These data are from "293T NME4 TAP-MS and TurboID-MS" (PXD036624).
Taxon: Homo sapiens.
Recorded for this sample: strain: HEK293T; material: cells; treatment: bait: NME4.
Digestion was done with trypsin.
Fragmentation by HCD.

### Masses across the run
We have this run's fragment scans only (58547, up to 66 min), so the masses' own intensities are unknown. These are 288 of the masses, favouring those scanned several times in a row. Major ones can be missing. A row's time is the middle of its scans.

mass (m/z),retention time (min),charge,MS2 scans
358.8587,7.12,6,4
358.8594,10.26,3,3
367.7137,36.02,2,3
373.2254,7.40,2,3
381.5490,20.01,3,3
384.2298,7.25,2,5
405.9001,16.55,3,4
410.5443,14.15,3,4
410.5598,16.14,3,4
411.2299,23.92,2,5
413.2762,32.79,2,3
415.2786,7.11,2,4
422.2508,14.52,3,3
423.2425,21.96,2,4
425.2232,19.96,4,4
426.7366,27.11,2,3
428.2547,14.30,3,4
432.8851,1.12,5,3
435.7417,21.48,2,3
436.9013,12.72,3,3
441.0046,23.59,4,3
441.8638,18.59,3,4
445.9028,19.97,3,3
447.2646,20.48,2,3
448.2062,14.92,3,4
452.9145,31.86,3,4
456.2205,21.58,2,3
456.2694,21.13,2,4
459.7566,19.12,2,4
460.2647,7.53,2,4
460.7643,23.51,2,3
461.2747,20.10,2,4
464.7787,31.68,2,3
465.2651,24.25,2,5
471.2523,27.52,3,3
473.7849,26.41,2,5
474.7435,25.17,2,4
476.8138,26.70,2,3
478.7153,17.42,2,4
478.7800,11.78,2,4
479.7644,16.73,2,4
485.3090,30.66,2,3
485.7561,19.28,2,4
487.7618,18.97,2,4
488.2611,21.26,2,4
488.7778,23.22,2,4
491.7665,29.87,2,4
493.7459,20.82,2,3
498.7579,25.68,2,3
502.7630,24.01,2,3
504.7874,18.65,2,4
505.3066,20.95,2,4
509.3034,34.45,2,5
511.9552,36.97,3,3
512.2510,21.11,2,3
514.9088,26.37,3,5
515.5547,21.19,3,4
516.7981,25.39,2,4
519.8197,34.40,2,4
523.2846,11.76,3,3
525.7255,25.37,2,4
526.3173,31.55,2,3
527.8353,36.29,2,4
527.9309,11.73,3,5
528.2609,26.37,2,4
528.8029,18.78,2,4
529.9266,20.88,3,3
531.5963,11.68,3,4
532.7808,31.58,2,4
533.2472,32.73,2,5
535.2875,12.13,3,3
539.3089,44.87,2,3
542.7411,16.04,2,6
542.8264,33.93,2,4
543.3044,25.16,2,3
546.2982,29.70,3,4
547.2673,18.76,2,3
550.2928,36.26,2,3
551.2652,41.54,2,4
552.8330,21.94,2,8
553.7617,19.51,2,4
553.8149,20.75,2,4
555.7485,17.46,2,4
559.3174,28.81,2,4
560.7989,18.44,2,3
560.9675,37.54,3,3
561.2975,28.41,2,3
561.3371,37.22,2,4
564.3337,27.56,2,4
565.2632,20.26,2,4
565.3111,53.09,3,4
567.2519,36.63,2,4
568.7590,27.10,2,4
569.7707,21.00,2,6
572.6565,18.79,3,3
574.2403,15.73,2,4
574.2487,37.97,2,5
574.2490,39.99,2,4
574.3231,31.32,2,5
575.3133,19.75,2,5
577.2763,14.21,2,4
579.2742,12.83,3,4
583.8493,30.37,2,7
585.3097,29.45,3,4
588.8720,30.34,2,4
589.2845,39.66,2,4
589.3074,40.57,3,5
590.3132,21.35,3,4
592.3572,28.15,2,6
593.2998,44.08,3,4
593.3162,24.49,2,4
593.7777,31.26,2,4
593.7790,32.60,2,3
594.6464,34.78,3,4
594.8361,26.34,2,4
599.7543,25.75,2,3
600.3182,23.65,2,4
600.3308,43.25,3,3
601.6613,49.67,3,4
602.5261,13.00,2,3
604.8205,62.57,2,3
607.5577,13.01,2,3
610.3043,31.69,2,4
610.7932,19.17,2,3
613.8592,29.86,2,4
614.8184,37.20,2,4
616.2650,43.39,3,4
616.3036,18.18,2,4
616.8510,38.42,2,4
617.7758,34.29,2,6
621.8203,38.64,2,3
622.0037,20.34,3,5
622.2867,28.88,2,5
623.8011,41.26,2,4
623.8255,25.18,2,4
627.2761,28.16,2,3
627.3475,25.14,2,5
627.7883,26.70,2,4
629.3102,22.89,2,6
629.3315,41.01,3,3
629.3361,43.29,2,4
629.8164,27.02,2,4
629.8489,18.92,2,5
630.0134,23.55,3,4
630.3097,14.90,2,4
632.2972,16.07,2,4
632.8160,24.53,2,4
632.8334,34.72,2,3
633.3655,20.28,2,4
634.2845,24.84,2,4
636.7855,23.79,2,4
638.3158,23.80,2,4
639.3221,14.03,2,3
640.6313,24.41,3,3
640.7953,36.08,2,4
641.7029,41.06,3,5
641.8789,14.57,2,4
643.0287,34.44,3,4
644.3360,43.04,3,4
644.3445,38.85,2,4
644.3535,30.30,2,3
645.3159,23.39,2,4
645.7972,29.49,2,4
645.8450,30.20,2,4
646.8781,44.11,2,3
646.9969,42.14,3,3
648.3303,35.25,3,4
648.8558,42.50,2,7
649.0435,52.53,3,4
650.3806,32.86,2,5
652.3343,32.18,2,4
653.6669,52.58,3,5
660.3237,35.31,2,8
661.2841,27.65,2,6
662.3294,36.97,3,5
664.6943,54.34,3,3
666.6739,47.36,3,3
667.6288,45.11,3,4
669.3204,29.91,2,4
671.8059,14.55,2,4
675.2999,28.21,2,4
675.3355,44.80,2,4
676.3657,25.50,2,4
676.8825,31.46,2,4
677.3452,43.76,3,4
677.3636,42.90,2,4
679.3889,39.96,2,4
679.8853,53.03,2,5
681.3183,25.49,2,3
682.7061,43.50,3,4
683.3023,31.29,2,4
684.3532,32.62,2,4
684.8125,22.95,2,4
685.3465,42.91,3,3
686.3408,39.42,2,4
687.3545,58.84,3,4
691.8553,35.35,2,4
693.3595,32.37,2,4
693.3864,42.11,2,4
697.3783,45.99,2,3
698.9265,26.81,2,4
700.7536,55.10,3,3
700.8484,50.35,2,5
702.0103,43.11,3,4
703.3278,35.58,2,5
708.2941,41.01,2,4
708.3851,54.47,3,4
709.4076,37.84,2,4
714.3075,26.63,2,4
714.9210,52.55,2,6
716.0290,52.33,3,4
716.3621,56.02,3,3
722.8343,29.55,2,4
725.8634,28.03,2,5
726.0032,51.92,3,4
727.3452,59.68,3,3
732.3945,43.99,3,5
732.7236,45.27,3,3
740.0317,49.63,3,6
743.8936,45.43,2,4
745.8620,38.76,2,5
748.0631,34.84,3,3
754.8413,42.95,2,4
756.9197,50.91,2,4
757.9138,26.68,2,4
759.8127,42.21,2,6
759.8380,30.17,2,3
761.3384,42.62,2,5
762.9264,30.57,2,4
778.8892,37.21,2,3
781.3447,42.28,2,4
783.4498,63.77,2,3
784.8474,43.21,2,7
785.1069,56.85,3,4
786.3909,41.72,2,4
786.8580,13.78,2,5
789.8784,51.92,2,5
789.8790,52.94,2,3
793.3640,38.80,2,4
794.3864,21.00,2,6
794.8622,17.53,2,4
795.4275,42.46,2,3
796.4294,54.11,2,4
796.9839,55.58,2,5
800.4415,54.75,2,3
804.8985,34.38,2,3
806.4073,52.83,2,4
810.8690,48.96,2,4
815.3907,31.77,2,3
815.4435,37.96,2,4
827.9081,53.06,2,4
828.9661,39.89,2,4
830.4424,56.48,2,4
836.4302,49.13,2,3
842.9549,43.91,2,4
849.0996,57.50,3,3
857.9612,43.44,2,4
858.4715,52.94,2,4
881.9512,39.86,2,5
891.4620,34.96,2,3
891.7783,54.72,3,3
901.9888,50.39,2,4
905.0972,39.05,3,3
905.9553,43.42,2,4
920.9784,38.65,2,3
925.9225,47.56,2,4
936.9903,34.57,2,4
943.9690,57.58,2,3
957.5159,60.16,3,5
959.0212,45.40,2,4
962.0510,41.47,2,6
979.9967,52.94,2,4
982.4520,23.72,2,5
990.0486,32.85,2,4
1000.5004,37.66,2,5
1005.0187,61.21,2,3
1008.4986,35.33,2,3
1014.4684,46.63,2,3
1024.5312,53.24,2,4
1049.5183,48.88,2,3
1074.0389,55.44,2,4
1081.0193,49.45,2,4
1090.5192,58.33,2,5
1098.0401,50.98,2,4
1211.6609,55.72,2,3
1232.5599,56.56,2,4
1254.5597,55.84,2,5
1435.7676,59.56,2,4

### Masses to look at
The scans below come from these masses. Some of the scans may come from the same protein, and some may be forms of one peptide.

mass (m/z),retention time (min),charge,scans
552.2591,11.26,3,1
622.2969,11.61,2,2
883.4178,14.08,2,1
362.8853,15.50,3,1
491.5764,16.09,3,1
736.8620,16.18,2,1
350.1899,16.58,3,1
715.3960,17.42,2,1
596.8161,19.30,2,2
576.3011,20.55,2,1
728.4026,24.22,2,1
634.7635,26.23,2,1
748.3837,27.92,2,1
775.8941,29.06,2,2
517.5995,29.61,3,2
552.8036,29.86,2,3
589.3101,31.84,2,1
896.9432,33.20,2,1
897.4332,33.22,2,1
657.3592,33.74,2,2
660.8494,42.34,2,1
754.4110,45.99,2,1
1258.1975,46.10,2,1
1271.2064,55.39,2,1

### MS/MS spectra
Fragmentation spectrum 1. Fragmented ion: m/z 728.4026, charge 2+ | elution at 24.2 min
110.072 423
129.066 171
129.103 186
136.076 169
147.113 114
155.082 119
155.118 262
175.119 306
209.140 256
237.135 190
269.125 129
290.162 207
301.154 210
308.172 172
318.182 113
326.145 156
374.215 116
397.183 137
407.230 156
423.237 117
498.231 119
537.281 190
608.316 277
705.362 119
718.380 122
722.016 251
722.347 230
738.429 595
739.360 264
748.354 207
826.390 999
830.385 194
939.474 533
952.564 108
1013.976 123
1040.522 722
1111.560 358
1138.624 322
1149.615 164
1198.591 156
Assignment: [Delta:H(2)C(2)]-YKGETLPPVGVNR
Estimated confidence: 30%
Alternative assignments: none of these (70%)
Interpreted peaks: 175.119 (y1) | 738.429 (y7) | 952.564 (y9) | 1138.624 (y11) | 318.182 (b2) | 718.380 (b6) | 301.154 (b2-NH3) | 136.076 (immonium Y)

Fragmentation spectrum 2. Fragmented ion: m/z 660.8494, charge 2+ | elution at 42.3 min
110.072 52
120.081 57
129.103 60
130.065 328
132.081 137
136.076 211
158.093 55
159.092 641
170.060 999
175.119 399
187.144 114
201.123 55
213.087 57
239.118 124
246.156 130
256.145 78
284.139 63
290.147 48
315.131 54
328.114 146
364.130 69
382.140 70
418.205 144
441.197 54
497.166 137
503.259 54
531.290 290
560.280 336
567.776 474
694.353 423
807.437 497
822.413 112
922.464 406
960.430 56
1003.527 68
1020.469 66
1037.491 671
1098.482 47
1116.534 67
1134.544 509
Assignment: LSTPRLYEADR
Estimated confidence: 20%
Alternative assignments: QSQGILN[Deamidated]AM[Oxidation]ITK (10%); none of these (70%)
Different peptides fit this precursor.
Interpreted peaks, assuming the first: 175.119 (y1) | 290.147 (y2) | 922.464 (y7) | 201.123 (b2) | 158.093 (y1-NH3) | 136.076 (immonium Y)

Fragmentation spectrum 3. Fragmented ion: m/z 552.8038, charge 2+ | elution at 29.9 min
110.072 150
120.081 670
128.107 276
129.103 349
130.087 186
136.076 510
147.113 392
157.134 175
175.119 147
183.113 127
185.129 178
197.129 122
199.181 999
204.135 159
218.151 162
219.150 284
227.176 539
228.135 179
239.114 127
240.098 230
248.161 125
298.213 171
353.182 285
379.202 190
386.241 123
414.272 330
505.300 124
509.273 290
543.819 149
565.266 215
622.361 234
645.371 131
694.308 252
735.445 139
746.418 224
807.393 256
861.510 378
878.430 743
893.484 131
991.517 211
Assignment: ILALEADMTK
Estimated confidence: 99%
Interpreted peaks: 147.113 (y1) | 248.161 (y2) | 379.202 (y3) | 565.266 (y5) | 694.308 (y6) | 807.393 (y7) | 878.430 (y8) | 991.517 (y9) | 227.176 (b2) | 298.213 (b3) | 129.103 (y1-H2O) | 130.087 (y1-NH3) | 199.181 (a2) | 157.134 (internal-LA-CO) | 185.129 (internal-LA)

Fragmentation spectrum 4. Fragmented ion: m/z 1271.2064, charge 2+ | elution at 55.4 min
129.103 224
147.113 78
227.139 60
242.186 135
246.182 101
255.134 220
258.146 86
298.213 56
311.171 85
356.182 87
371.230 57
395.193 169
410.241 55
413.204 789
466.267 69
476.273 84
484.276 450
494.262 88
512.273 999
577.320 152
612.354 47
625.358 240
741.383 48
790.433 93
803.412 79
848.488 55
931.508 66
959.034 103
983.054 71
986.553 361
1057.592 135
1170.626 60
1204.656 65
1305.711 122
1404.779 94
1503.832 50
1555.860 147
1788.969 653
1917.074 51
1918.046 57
Assignment: [Delta:H(2)C(2)]-VETGVLKPGMVVTFAPVNVTTEVK
Estimated confidence: 90%
Interpreted peaks: 147.113 (y1) | 246.182 (y2) | 476.273 (y4) | 577.320 (y5) | 790.433 (y7) | 986.553 (y9) | 1057.592 (y10) | 1204.656 (y11) | 1305.711 (y12) | 1404.779 (y13) | 1503.832 (y14) | 1788.969 (y17) | 1917.074 (y18) | 959.034 (y18 2+) | 255.134 (b2) | 356.182 (b3) | 413.204 (b4) | 512.273 (b5) | 625.358 (b6) | 1555.860 (b15) | 983.054 (b19 2+) | 129.103 (y1-H2O) | 395.193 (b4-H2O) | 494.262 (b5-H2O) | 227.139 (a2) | 484.276 (a5) | 242.186 (internal-LK) | 258.146 (internal-TGV) | 311.171 (internal-PVN) | 371.230 (internal-TGVL) | 410.241 (internal-PVNV)

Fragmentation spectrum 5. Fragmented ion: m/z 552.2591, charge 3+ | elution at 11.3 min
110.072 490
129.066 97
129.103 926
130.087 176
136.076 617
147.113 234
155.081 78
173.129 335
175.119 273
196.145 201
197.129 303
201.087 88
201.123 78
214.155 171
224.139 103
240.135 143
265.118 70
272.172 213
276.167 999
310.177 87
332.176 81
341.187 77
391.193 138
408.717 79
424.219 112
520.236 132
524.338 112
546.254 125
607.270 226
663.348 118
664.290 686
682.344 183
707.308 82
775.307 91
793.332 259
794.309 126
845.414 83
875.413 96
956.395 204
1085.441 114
Assignment: QLAEKEYEGSEDTR
Estimated confidence: 99%
Interpreted peaks: 175.119 (y1) | 276.167 (y2) | 391.193 (y3) | 520.236 (y4) | 607.270 (y5) | 664.290 (y6) | 793.332 (y7) | 956.395 (y8) | 1085.441 (y9) | 707.308 (y12 2+) | 224.139 (b2-H2O) | 424.219 (b4-H2O) | 682.344 (b6-NH3) | 214.155 (a2) | 546.254 (precursor-H2O 3+) | 201.087 (internal-AE) | 136.076 (immonium Y)

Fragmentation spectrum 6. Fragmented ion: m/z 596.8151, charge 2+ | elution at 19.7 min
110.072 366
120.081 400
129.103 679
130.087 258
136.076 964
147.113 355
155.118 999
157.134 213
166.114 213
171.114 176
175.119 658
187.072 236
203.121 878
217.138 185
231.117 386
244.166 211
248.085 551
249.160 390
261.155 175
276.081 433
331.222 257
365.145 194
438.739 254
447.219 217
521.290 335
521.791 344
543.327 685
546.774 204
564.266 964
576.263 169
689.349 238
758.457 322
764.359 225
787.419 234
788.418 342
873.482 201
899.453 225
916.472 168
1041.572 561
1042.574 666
Assignment: LYQVLEGENK
Estimated confidence: 99%
Interpreted peaks: 147.113 (y1) | 261.155 (y2) | 447.219 (y4) | 576.263 (y5) | 689.349 (y6) | 788.418 (y7) | 916.472 (y8) | 129.103 (y1-H2O) | 130.087 (y1-NH3) | 899.453 (y8-NH3) | 249.160 (a2) | 136.076 (immonium Y)
Looks chimeric with: VMLGETNPADSKPGTIR, 3+, precursor 595.98. Ions: 175.119 (y1) | 231.117 (b2) | 543.327 (y5) | 758.457 (y7) | 873.482 (y8) | 1041.572 (y10)

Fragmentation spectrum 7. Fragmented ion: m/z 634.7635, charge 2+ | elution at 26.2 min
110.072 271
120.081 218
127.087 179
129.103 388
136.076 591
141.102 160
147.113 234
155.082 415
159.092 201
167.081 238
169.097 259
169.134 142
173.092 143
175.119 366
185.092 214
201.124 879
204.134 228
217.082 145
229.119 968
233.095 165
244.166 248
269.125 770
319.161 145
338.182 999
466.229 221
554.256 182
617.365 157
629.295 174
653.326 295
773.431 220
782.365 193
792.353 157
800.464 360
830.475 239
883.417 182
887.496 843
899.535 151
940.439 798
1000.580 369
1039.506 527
Assignment: EMSEYYFDGK
Estimated confidence: 99%
Interpreted peaks: 147.113 (y1) | 204.134 (y2) | 319.161 (y3) | 466.229 (y4) | 629.295 (y5) | 792.353 (y6) | 129.103 (y1-H2O) | 233.095 (a2) | 120.081 (immonium F) | 136.076 (immonium Y)
Looks chimeric with: VEVGTEVTDYR, 2+, precursor 634.31. Ions: 175.119 (y1) | 229.119 (b2) | 338.182 (y2) | 554.256 (y4) | 653.326 (y5) | 782.365 (y6) | 883.417 (y7) | 940.439 (y8) | 1039.506 (y9)

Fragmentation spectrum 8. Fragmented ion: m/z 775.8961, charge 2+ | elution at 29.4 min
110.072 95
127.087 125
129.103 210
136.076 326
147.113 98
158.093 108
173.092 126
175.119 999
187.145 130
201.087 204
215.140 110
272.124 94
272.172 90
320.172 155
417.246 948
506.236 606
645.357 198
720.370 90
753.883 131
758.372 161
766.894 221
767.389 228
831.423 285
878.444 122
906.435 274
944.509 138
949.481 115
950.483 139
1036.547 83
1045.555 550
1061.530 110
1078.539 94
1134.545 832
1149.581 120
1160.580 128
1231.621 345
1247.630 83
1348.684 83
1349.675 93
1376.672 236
Assignment: YRADTLGELDLER
Estimated confidence: 99%
Interpreted peaks: 175.119 (y1) | 417.246 (y3) | 645.357 (y5) | 831.423 (y7) | 944.509 (y8) | 1045.555 (y9) | 1160.580 (y10) | 1231.621 (y11) | 320.172 (b2) | 506.236 (b4) | 720.370 (b6) | 906.435 (b8) | 1134.545 (b10) | 1247.630 (b11) | 1376.672 (b12) | 158.093 (y1-NH3) | 878.444 (a8) | 1348.684 (a12) | 766.894 (precursor-H2O 2+) | 767.389 (precursor-NH3 2+) | 187.145 (internal-TL-CO) | 215.140 (internal-TL) | 136.076 (immonium Y)

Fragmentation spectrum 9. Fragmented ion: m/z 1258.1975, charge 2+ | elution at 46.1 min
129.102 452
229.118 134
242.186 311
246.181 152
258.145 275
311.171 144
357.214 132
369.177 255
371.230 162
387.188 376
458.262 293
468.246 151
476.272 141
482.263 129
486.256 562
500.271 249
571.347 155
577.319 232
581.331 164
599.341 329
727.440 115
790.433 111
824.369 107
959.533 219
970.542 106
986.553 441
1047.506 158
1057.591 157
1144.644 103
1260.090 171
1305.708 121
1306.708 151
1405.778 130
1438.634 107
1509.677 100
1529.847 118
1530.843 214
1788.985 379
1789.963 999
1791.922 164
Relative to scan 4, the neutral mass is about 26.02 Da lighter. Shared peaks include that scan's y2, y4, y5, y7, y9, y10 and y12. Shifted by that mass: that scan's b2 to 229.118, b4 to 387.188, b5 to 486.256, b6 to 599.341, b15 to 1529.847.
Assignment: VETGVLKPGMVVTFAPVNVTTEVK
Estimated confidence: 99%
Interpreted peaks: 246.181 (y2) | 476.272 (y4) | 577.319 (y5) | 790.433 (y7) | 986.553 (y9) | 1057.591 (y10) | 1305.708 (y12) | 229.118 (b2) | 387.188 (b4) | 486.256 (b5) | 599.341 (b6) | 727.440 (b7) | 1529.847 (b15) | 129.102 (y1-H2O) | 357.214 (y3-H2O) | 458.262 (y4-H2O) | 369.177 (b4-H2O) | 468.246 (b5-H2O) | 581.331 (b6-H2O) | 571.347 (a6) | 242.186 (internal-LK) | 258.145 (internal-TGV) | 311.171 (internal-PVN) | 371.230 (internal-TGVL) | 1306.708 (y12 isotope) | 1530.843 (b15 isotope)

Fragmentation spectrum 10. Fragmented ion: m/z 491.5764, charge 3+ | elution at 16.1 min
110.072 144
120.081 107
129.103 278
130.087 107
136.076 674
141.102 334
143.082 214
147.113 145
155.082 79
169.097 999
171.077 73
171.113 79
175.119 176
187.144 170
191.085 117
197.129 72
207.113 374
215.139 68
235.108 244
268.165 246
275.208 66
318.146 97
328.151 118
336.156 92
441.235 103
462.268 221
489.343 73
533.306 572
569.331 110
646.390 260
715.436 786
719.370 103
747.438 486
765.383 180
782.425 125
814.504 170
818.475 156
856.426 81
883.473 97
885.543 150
Assignment: TDGPVFHSNTLER
Estimated confidence: 90%
Interpreted peaks: 175.119 (y1) | 719.370 (y6) | 856.426 (y7) | 110.072 (immonium H) | 120.081 (immonium F)

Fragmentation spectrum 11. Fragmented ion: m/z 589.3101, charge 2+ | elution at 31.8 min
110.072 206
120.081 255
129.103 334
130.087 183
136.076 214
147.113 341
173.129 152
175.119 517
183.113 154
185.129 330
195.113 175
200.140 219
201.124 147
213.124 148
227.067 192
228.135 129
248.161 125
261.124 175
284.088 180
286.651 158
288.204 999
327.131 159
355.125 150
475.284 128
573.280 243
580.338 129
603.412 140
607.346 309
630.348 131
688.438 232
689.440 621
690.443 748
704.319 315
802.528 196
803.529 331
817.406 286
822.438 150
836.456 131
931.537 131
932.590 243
Assignment: [Delta:H(2)C(2)]-VSEAYENLVK
Estimated confidence: 40%
Alternative assignments: none of these (60%)
Interpreted peaks: 147.113 (y1) | 836.456 (y7) | 213.124 (b2) | 129.103 (y1-H2O) | 130.087 (y1-NH3) | 195.113 (b2-H2O) | 185.129 (a2) | 136.076 (immonium Y)

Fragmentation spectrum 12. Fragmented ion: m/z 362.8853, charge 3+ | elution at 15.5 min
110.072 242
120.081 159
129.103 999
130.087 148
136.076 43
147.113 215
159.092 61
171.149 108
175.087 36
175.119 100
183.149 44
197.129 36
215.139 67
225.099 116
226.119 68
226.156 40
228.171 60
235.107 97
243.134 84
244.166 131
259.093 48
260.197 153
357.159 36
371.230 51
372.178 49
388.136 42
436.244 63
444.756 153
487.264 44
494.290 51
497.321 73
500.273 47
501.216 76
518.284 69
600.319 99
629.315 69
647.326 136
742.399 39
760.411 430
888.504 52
Assignment: VVKLEEELK
Estimated confidence: 99%
Interpreted peaks: 147.113 (y1) | 260.197 (y2) | 518.284 (y4) | 647.326 (y5) | 760.411 (y6) | 888.504 (y7) | 444.756 (y7 2+) | 494.290 (y8 2+) | 129.103 (y1-H2O) | 130.087 (y1-NH3) | 371.230 (y3-H2O) | 500.273 (y4-H2O) | 629.315 (y5-H2O) | 742.399 (y6-H2O) | 436.244 (y7-NH3 2+) | 171.149 (a2) | 372.178 (internal-LEE) | 388.136 (internal-EEE) | 501.216 (internal-LEEE)

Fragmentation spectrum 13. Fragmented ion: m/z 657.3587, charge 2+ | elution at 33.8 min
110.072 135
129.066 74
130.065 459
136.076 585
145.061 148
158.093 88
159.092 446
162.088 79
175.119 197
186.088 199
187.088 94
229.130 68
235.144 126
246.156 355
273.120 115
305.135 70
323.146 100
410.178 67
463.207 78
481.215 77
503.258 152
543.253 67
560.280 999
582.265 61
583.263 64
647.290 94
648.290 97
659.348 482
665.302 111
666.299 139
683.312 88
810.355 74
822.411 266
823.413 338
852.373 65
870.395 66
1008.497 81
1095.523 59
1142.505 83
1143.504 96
Assignment: unknown

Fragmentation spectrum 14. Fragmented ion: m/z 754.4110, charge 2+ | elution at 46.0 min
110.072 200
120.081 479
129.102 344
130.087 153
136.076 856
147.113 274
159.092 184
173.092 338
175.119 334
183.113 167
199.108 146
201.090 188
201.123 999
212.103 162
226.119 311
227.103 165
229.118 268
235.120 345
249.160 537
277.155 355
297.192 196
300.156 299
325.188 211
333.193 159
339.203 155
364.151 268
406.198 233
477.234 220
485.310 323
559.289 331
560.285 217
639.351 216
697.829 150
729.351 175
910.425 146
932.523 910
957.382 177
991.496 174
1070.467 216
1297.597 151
Assignment: LYEAVPQLSNVFK
Estimated confidence: 90%
Interpreted peaks: 147.113 (y1) | 932.523 (y8) | 277.155 (b2) | 406.198 (b3) | 477.234 (b4) | 129.102 (y1-H2O) | 130.087 (y1-NH3) | 249.160 (a2) | 300.156 (internal-EAV) | 325.188 (internal-VPQ) | 339.203 (internal-PQL) | 364.151 (internal-YEA) | 639.351 (internal-PQLSNV) | 120.081 (immonium F) | 136.076 (immonium Y)

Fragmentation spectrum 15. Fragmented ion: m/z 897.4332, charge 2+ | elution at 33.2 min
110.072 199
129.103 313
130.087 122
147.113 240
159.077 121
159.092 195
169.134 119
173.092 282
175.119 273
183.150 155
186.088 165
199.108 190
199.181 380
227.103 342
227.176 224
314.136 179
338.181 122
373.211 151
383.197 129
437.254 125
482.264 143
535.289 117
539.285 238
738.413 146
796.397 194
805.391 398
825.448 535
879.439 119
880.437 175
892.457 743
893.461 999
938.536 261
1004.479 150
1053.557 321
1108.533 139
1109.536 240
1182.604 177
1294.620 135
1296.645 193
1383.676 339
Assignment: LLSADGQ[Deamidated]SEPPYTTWK
Estimated confidence: 80%
Alternative assignments: LLSADGQSEPPYTTWK isolated at M+1 (5%); none of these (15%)
Either deamidation, or the instrument picked a heavier isotope.
Interpreted peaks, assuming the first: 147.113 (y1) | 535.289 (y4) | 892.457 (y7) | 1108.533 (y9) | 227.176 (b2) | 129.103 (y1-H2O) | 130.087 (y1-NH3) | 1004.479 (y8-NH3) | 482.264 (b5-H2O) | 539.285 (b6-H2O) | 199.181 (a2) | 314.136 (internal-SEP) | 159.092 (immonium W)

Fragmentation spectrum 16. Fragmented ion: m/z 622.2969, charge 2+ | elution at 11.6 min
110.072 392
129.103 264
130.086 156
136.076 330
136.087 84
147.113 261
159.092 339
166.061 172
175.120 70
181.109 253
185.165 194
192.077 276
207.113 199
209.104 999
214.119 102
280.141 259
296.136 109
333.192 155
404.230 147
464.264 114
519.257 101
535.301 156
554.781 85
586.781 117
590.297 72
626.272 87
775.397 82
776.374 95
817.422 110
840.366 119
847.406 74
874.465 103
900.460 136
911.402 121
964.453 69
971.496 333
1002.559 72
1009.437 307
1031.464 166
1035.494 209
Assignment: AHAM[Oxidation]AQVDAWK
Estimated confidence: 99%
Interpreted peaks: 147.113 (y1) | 333.192 (y2) | 404.230 (y3) | 519.257 (y4) | 817.422 (y7) | 964.453 (y8) | 1035.494 (y9) | 586.781 (y10 2+) | 209.104 (b2) | 280.141 (b3) | 626.272 (b6) | 840.366 (b8) | 911.402 (b9) | 129.103 (y1-H2O) | 130.086 (y1-NH3) | 900.460 (y8-CH4SO) | 971.496 (y9-CH4SO) | 554.781 (y10-CH4SO 2+) | 776.374 (b8-CH4SO) | 847.406 (b9-CH4SO) | 181.109 (a2) | 590.297 (precursor-CH4SO 2+) | 110.072 (immonium H) | 159.092 (immonium W)

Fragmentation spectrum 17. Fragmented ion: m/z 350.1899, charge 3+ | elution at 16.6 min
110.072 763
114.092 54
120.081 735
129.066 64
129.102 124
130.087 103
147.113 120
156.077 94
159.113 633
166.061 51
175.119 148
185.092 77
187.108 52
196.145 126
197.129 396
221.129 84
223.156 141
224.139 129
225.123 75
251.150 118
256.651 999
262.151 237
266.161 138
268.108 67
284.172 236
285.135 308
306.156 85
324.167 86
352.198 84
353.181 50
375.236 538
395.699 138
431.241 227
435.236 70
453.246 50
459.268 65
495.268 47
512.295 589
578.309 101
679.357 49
Assignment: QLQTFFHK
Estimated confidence: 85%
Alternative assignments: QIQTFFHK (15%)
Leucine and isoleucine cannot be told apart here.
Interpreted peaks, assuming the first: 147.113 (y1) | 284.172 (y2) | 431.241 (y3) | 578.309 (y4) | 679.357 (y5) | 129.102 (y1-H2O) | 130.087 (y1-NH3) | 266.161 (y2-H2O) | 395.699 (y6-NH3 2+) | 224.139 (b2-H2O) | 225.123 (b2-NH3) | 352.198 (b3-H2O) | 353.181 (b3-NH3) | 453.246 (b4-H2O) | 110.072 (immonium H) | 120.081 (immonium F)

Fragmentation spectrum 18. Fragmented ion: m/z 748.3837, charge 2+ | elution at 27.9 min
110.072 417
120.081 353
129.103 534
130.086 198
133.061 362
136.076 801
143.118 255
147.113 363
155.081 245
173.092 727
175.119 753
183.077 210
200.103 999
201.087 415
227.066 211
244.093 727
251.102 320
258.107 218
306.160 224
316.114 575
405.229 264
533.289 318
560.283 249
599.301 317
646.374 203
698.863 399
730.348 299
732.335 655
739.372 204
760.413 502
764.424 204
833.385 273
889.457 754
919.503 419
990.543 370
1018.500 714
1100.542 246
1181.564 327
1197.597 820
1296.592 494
Assignment: AQVPGPLTPEMEAR
Estimated confidence: 99%
Interpreted peaks: 175.119 (y1) | 732.335 (y6) | 833.385 (y7) | 1100.542 (y10) | 1197.597 (y11) | 599.301 (y11 2+) | 200.103 (b2) | 764.424 (b8) | 183.077 (b2-NH3) | 739.372 (precursor-H2O 2+)
Looks chimeric with: AEDYEENLQVMR, 2+, precursor 748.84. Ions: 201.087 (b2) | 306.160 (y2) | 316.114 (b3) | 405.229 (y3) | 533.289 (y4) | 646.374 (y5) | 760.413 (y6) | 889.457 (y7) | 1018.500 (y8) | 1181.564 (y9) | 1296.592 (y10)

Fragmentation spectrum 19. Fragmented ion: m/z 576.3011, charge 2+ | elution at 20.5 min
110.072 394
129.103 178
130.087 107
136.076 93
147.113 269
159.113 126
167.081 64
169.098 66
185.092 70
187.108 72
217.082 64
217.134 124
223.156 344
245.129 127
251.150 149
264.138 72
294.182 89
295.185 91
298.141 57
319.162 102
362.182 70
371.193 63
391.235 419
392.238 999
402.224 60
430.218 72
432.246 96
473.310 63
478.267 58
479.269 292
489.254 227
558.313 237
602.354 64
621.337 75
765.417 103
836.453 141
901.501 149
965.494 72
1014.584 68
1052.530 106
Assignment: VSEAYENLVK
Estimated confidence: 99%
Interpreted peaks: 147.113 (y1) | 473.310 (y4) | 602.354 (y5) | 765.417 (y6) | 836.453 (y7) | 965.494 (y8) | 1052.530 (y9) | 187.108 (b2) | 129.103 (y1-H2O) | 130.087 (y1-NH3) | 169.098 (b2-H2O) | 298.141 (b3-H2O) | 159.113 (a2) | 136.076 (immonium Y)

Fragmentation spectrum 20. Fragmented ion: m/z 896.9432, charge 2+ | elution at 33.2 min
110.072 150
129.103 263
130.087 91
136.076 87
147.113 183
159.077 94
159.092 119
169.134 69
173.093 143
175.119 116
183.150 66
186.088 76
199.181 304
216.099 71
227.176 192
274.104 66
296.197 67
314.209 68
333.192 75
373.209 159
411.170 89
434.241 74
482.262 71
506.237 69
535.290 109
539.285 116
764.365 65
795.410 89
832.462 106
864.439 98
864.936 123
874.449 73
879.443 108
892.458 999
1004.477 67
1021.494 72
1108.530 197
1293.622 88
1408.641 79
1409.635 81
Assignment: LLSADGQSEPPYTTWK
Estimated confidence: 99%
Interpreted peaks: 147.113 (y1) | 333.192 (y2) | 434.241 (y3) | 535.290 (y4) | 795.410 (y6) | 892.458 (y7) | 1021.494 (y8) | 1108.530 (y9) | 1293.622 (y11) | 1408.641 (y12) | 227.176 (b2) | 314.209 (b3) | 129.103 (y1-H2O) | 130.087 (y1-NH3) | 874.449 (y7-H2O) | 1004.477 (y8-NH3) | 296.197 (b3-H2O) | 482.262 (b5-H2O) | 539.285 (b6-H2O) | 199.181 (a2) | 159.077 (internal-SA) | 186.088 (internal-GQ) | 216.099 (internal-QS) | 274.104 (internal-SAD) | 136.076 (immonium Y) | 159.092 (immonium W) | 1409.635 (y12 isotope)

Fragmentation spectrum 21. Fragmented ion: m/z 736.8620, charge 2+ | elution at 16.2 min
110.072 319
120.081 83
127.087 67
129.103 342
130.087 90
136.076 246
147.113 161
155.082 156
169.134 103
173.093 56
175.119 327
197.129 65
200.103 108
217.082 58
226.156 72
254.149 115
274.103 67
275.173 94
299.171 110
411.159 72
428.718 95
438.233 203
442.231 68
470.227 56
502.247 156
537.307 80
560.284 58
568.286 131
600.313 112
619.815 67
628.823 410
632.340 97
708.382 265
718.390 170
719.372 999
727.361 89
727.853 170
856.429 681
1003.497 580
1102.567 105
The same neutral mass as scan 10, in a different charge state and at about the same time. Recurring here: scan 10's y1, y6 and y7.
Assignment: TDGPVFHSNTLER
Estimated confidence: 99%
Interpreted peaks: 175.119 (y1) | 632.340 (y5) | 719.372 (y6) | 856.429 (y7) | 428.718 (y7 2+) | 1003.497 (y8) | 502.247 (y8 2+) | 1102.567 (y9) | 600.313 (y10 2+) | 628.823 (y11 2+) | 217.082 (b2) | 274.103 (b3) | 470.227 (b5) | 619.815 (y11-H2O 2+) | 442.231 (a5) | 727.853 (precursor-H2O 2+) | 127.087 (internal-GP-CO) | 155.082 (internal-GP) | 169.134 (internal-PV-CO) | 197.129 (internal-PV) | 254.149 (internal-GPV) | 568.286 (internal-PVFHS) | 110.072 (immonium H) | 120.081 (immonium F)

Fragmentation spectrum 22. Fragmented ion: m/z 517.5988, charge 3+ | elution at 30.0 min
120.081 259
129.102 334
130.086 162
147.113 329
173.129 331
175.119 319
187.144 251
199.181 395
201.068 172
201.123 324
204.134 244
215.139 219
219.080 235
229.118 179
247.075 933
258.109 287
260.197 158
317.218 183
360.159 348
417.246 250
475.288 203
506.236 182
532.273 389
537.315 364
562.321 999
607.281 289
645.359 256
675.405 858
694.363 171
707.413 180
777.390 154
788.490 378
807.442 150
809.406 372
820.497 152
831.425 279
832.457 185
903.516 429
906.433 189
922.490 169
The same neutral mass as scan 8, in a different charge state. The peaks in common include that scan's b4, b8, y1, y3, y5 and y7.
Assignment: YRADTLGELDLER
Estimated confidence: 99%
Interpreted peaks: 175.119 (y1) | 417.246 (y3) | 532.273 (y4) | 645.359 (y5) | 831.425 (y7) | 694.363 (y12 2+) | 506.236 (b4) | 607.281 (b5) | 777.390 (b7) | 906.433 (b8)
Looks chimeric with: MDIISGTLGK, 2+, precursor 517.78. Ions: 147.113 (y1) | 204.134 (y2) | 247.075 (b2) | 317.218 (y3) | 360.159 (b3) | 475.288 (y5) | 562.321 (y6) | 675.405 (y7) | 788.490 (y8) | 903.516 (y9)

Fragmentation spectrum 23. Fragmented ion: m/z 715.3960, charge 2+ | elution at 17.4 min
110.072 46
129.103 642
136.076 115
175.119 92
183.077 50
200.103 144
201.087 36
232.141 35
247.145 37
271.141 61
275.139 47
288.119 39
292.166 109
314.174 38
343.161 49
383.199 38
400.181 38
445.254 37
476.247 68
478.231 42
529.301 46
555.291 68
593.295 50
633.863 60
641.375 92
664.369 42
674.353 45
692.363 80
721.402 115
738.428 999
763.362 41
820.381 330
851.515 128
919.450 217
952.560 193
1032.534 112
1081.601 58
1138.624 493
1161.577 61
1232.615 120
Assignment: YKGETLPPVGVNR
Estimated confidence: 99%
Interpreted peaks: 175.119 (y1) | 445.254 (y4) | 641.375 (y6) | 738.428 (y7) | 851.515 (y8) | 952.560 (y9) | 1081.601 (y10) | 1138.624 (y11) | 633.863 (y12 2+) | 292.166 (b2) | 478.231 (b4) | 692.363 (b6) | 721.402 (y7-NH3) | 275.139 (b2-NH3) | 674.353 (b6-H2O) | 664.369 (a6) | 271.141 (internal-GVN) | 288.119 (internal-GET) | 136.076 (immonium Y)

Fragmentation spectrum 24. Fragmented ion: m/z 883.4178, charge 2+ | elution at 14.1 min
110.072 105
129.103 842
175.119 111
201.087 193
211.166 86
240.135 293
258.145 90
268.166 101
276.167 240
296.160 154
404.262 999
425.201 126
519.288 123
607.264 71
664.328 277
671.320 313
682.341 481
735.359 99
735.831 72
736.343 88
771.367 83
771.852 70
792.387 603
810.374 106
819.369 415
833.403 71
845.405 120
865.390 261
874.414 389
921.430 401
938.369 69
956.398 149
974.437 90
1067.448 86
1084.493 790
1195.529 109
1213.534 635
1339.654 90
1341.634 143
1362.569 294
Assignment: [Gln->pyro-Glu]-QLAEKEYEGSEDTRK
Estimated confidence: 99%
Interpreted peaks: 404.262 (y3) | 519.288 (y4) | 735.359 (y6) | 792.387 (y7) | 921.430 (y8) | 1084.493 (y9) | 1213.534 (y10) | 607.264 (y10 2+) | 1341.634 (y11) | 671.320 (y11 2+) | 735.831 (y12 2+) | 771.367 (y13 2+) | 296.160 (b3) | 425.201 (b4) | 682.341 (b6) | 845.405 (b7) | 974.437 (b8) | 1362.569 (b12) | 810.374 (b14 2+) | 129.103 (y1-H2O) | 1067.448 (y9-NH3) | 1195.529 (y10-H2O) | 664.328 (b6-H2O) | 268.166 (a3) | 874.414 (precursor-H2O 2+) | 201.087 (internal-AE) | 240.135 (internal-EK-H2O) | 258.145 (internal-EK)

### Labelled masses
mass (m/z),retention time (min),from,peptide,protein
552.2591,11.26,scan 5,QLAEKEYEGSEDTR,AMOT
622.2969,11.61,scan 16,AHAM[Oxidation]AQVDAWK,ACOT1 (or a close relative)
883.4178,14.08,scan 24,[Gln->pyro-Glu]-QLAEKEYEGSEDTRK,AMOT
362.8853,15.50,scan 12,VVKLEEELK,AMOT
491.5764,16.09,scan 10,TDGPVFHSNTLER,AMOT
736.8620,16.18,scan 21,TDGPVFHSNTLER,AMOT
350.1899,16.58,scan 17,QLQTFFHK,ACOT1 (or a close relative)
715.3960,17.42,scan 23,YKGETLPPVGVNR,ACOT1 (or a close relative)
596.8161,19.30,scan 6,LYQVLEGENK,HAUS3
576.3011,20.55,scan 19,VSEAYENLVK,AMOT
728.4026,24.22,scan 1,[Delta:H(2)C(2)]-YKGETLPPVGVNR (only a guess),"ACOT1 (or a close relative), if the peptide is right"
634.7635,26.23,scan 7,EMSEYYFDGK,PDSS1
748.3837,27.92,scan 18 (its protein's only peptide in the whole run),AQVPGPLTPEMEAR,ANKZF1 (rests on one peptide)
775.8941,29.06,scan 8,YRADTLGELDLER,ACOT1 (or a close relative)
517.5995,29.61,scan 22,YRADTLGELDLER,ACOT1 (or a close relative)
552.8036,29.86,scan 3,ILALEADMTK,AMOT (or a close relative)
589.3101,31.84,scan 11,[Delta:H(2)C(2)]-VSEAYENLVK (only a guess),"AMOT, if the peptide is right"
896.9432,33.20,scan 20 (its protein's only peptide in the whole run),LLSADGQSEPPYTTWK,NOCT (rests on one peptide)
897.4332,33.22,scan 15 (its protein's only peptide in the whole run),LLSADGQ[Deamidated]SEPPYTTWK (uncertain),NOCT (rests on one peptide)
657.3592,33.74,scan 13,unlabelled,-
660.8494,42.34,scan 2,LSTPRLYEADR (only a guess),-
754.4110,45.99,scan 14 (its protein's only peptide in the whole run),LYEAVPQLSNVFK,CDC7 (rests on one peptide)
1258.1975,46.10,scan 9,VETGVLKPGMVVTFAPVNVTTEVK,EEF1A1 (or a close relative)
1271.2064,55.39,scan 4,[Delta:H(2)C(2)]-VETGVLKPGMVVTFAPVNVTTEVK,EEF1A1 (or a close relative)

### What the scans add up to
- Scans 3, 5, 10, 12, 19, 21 and 24: 6 peptides of Angiomotin (AMOT, Q4VCS5). These scans cover residues 472-481, 521-535, 586-594, 671-680 and 1052-1064 of its 1084 residues. 1 of the peptides could also come from a close relative. Scan 11 may belong here too.
- Scans 8, 16, 17, 22 and 23: 4 peptides of Acyl-coenzyme A thioesterase 1 (ACOT1, Q86TX2). These scans cover residues 52-64, 267-279 and 390-408 of its 421 residues. Each could also come from a close relative. Scan 1 may belong here too.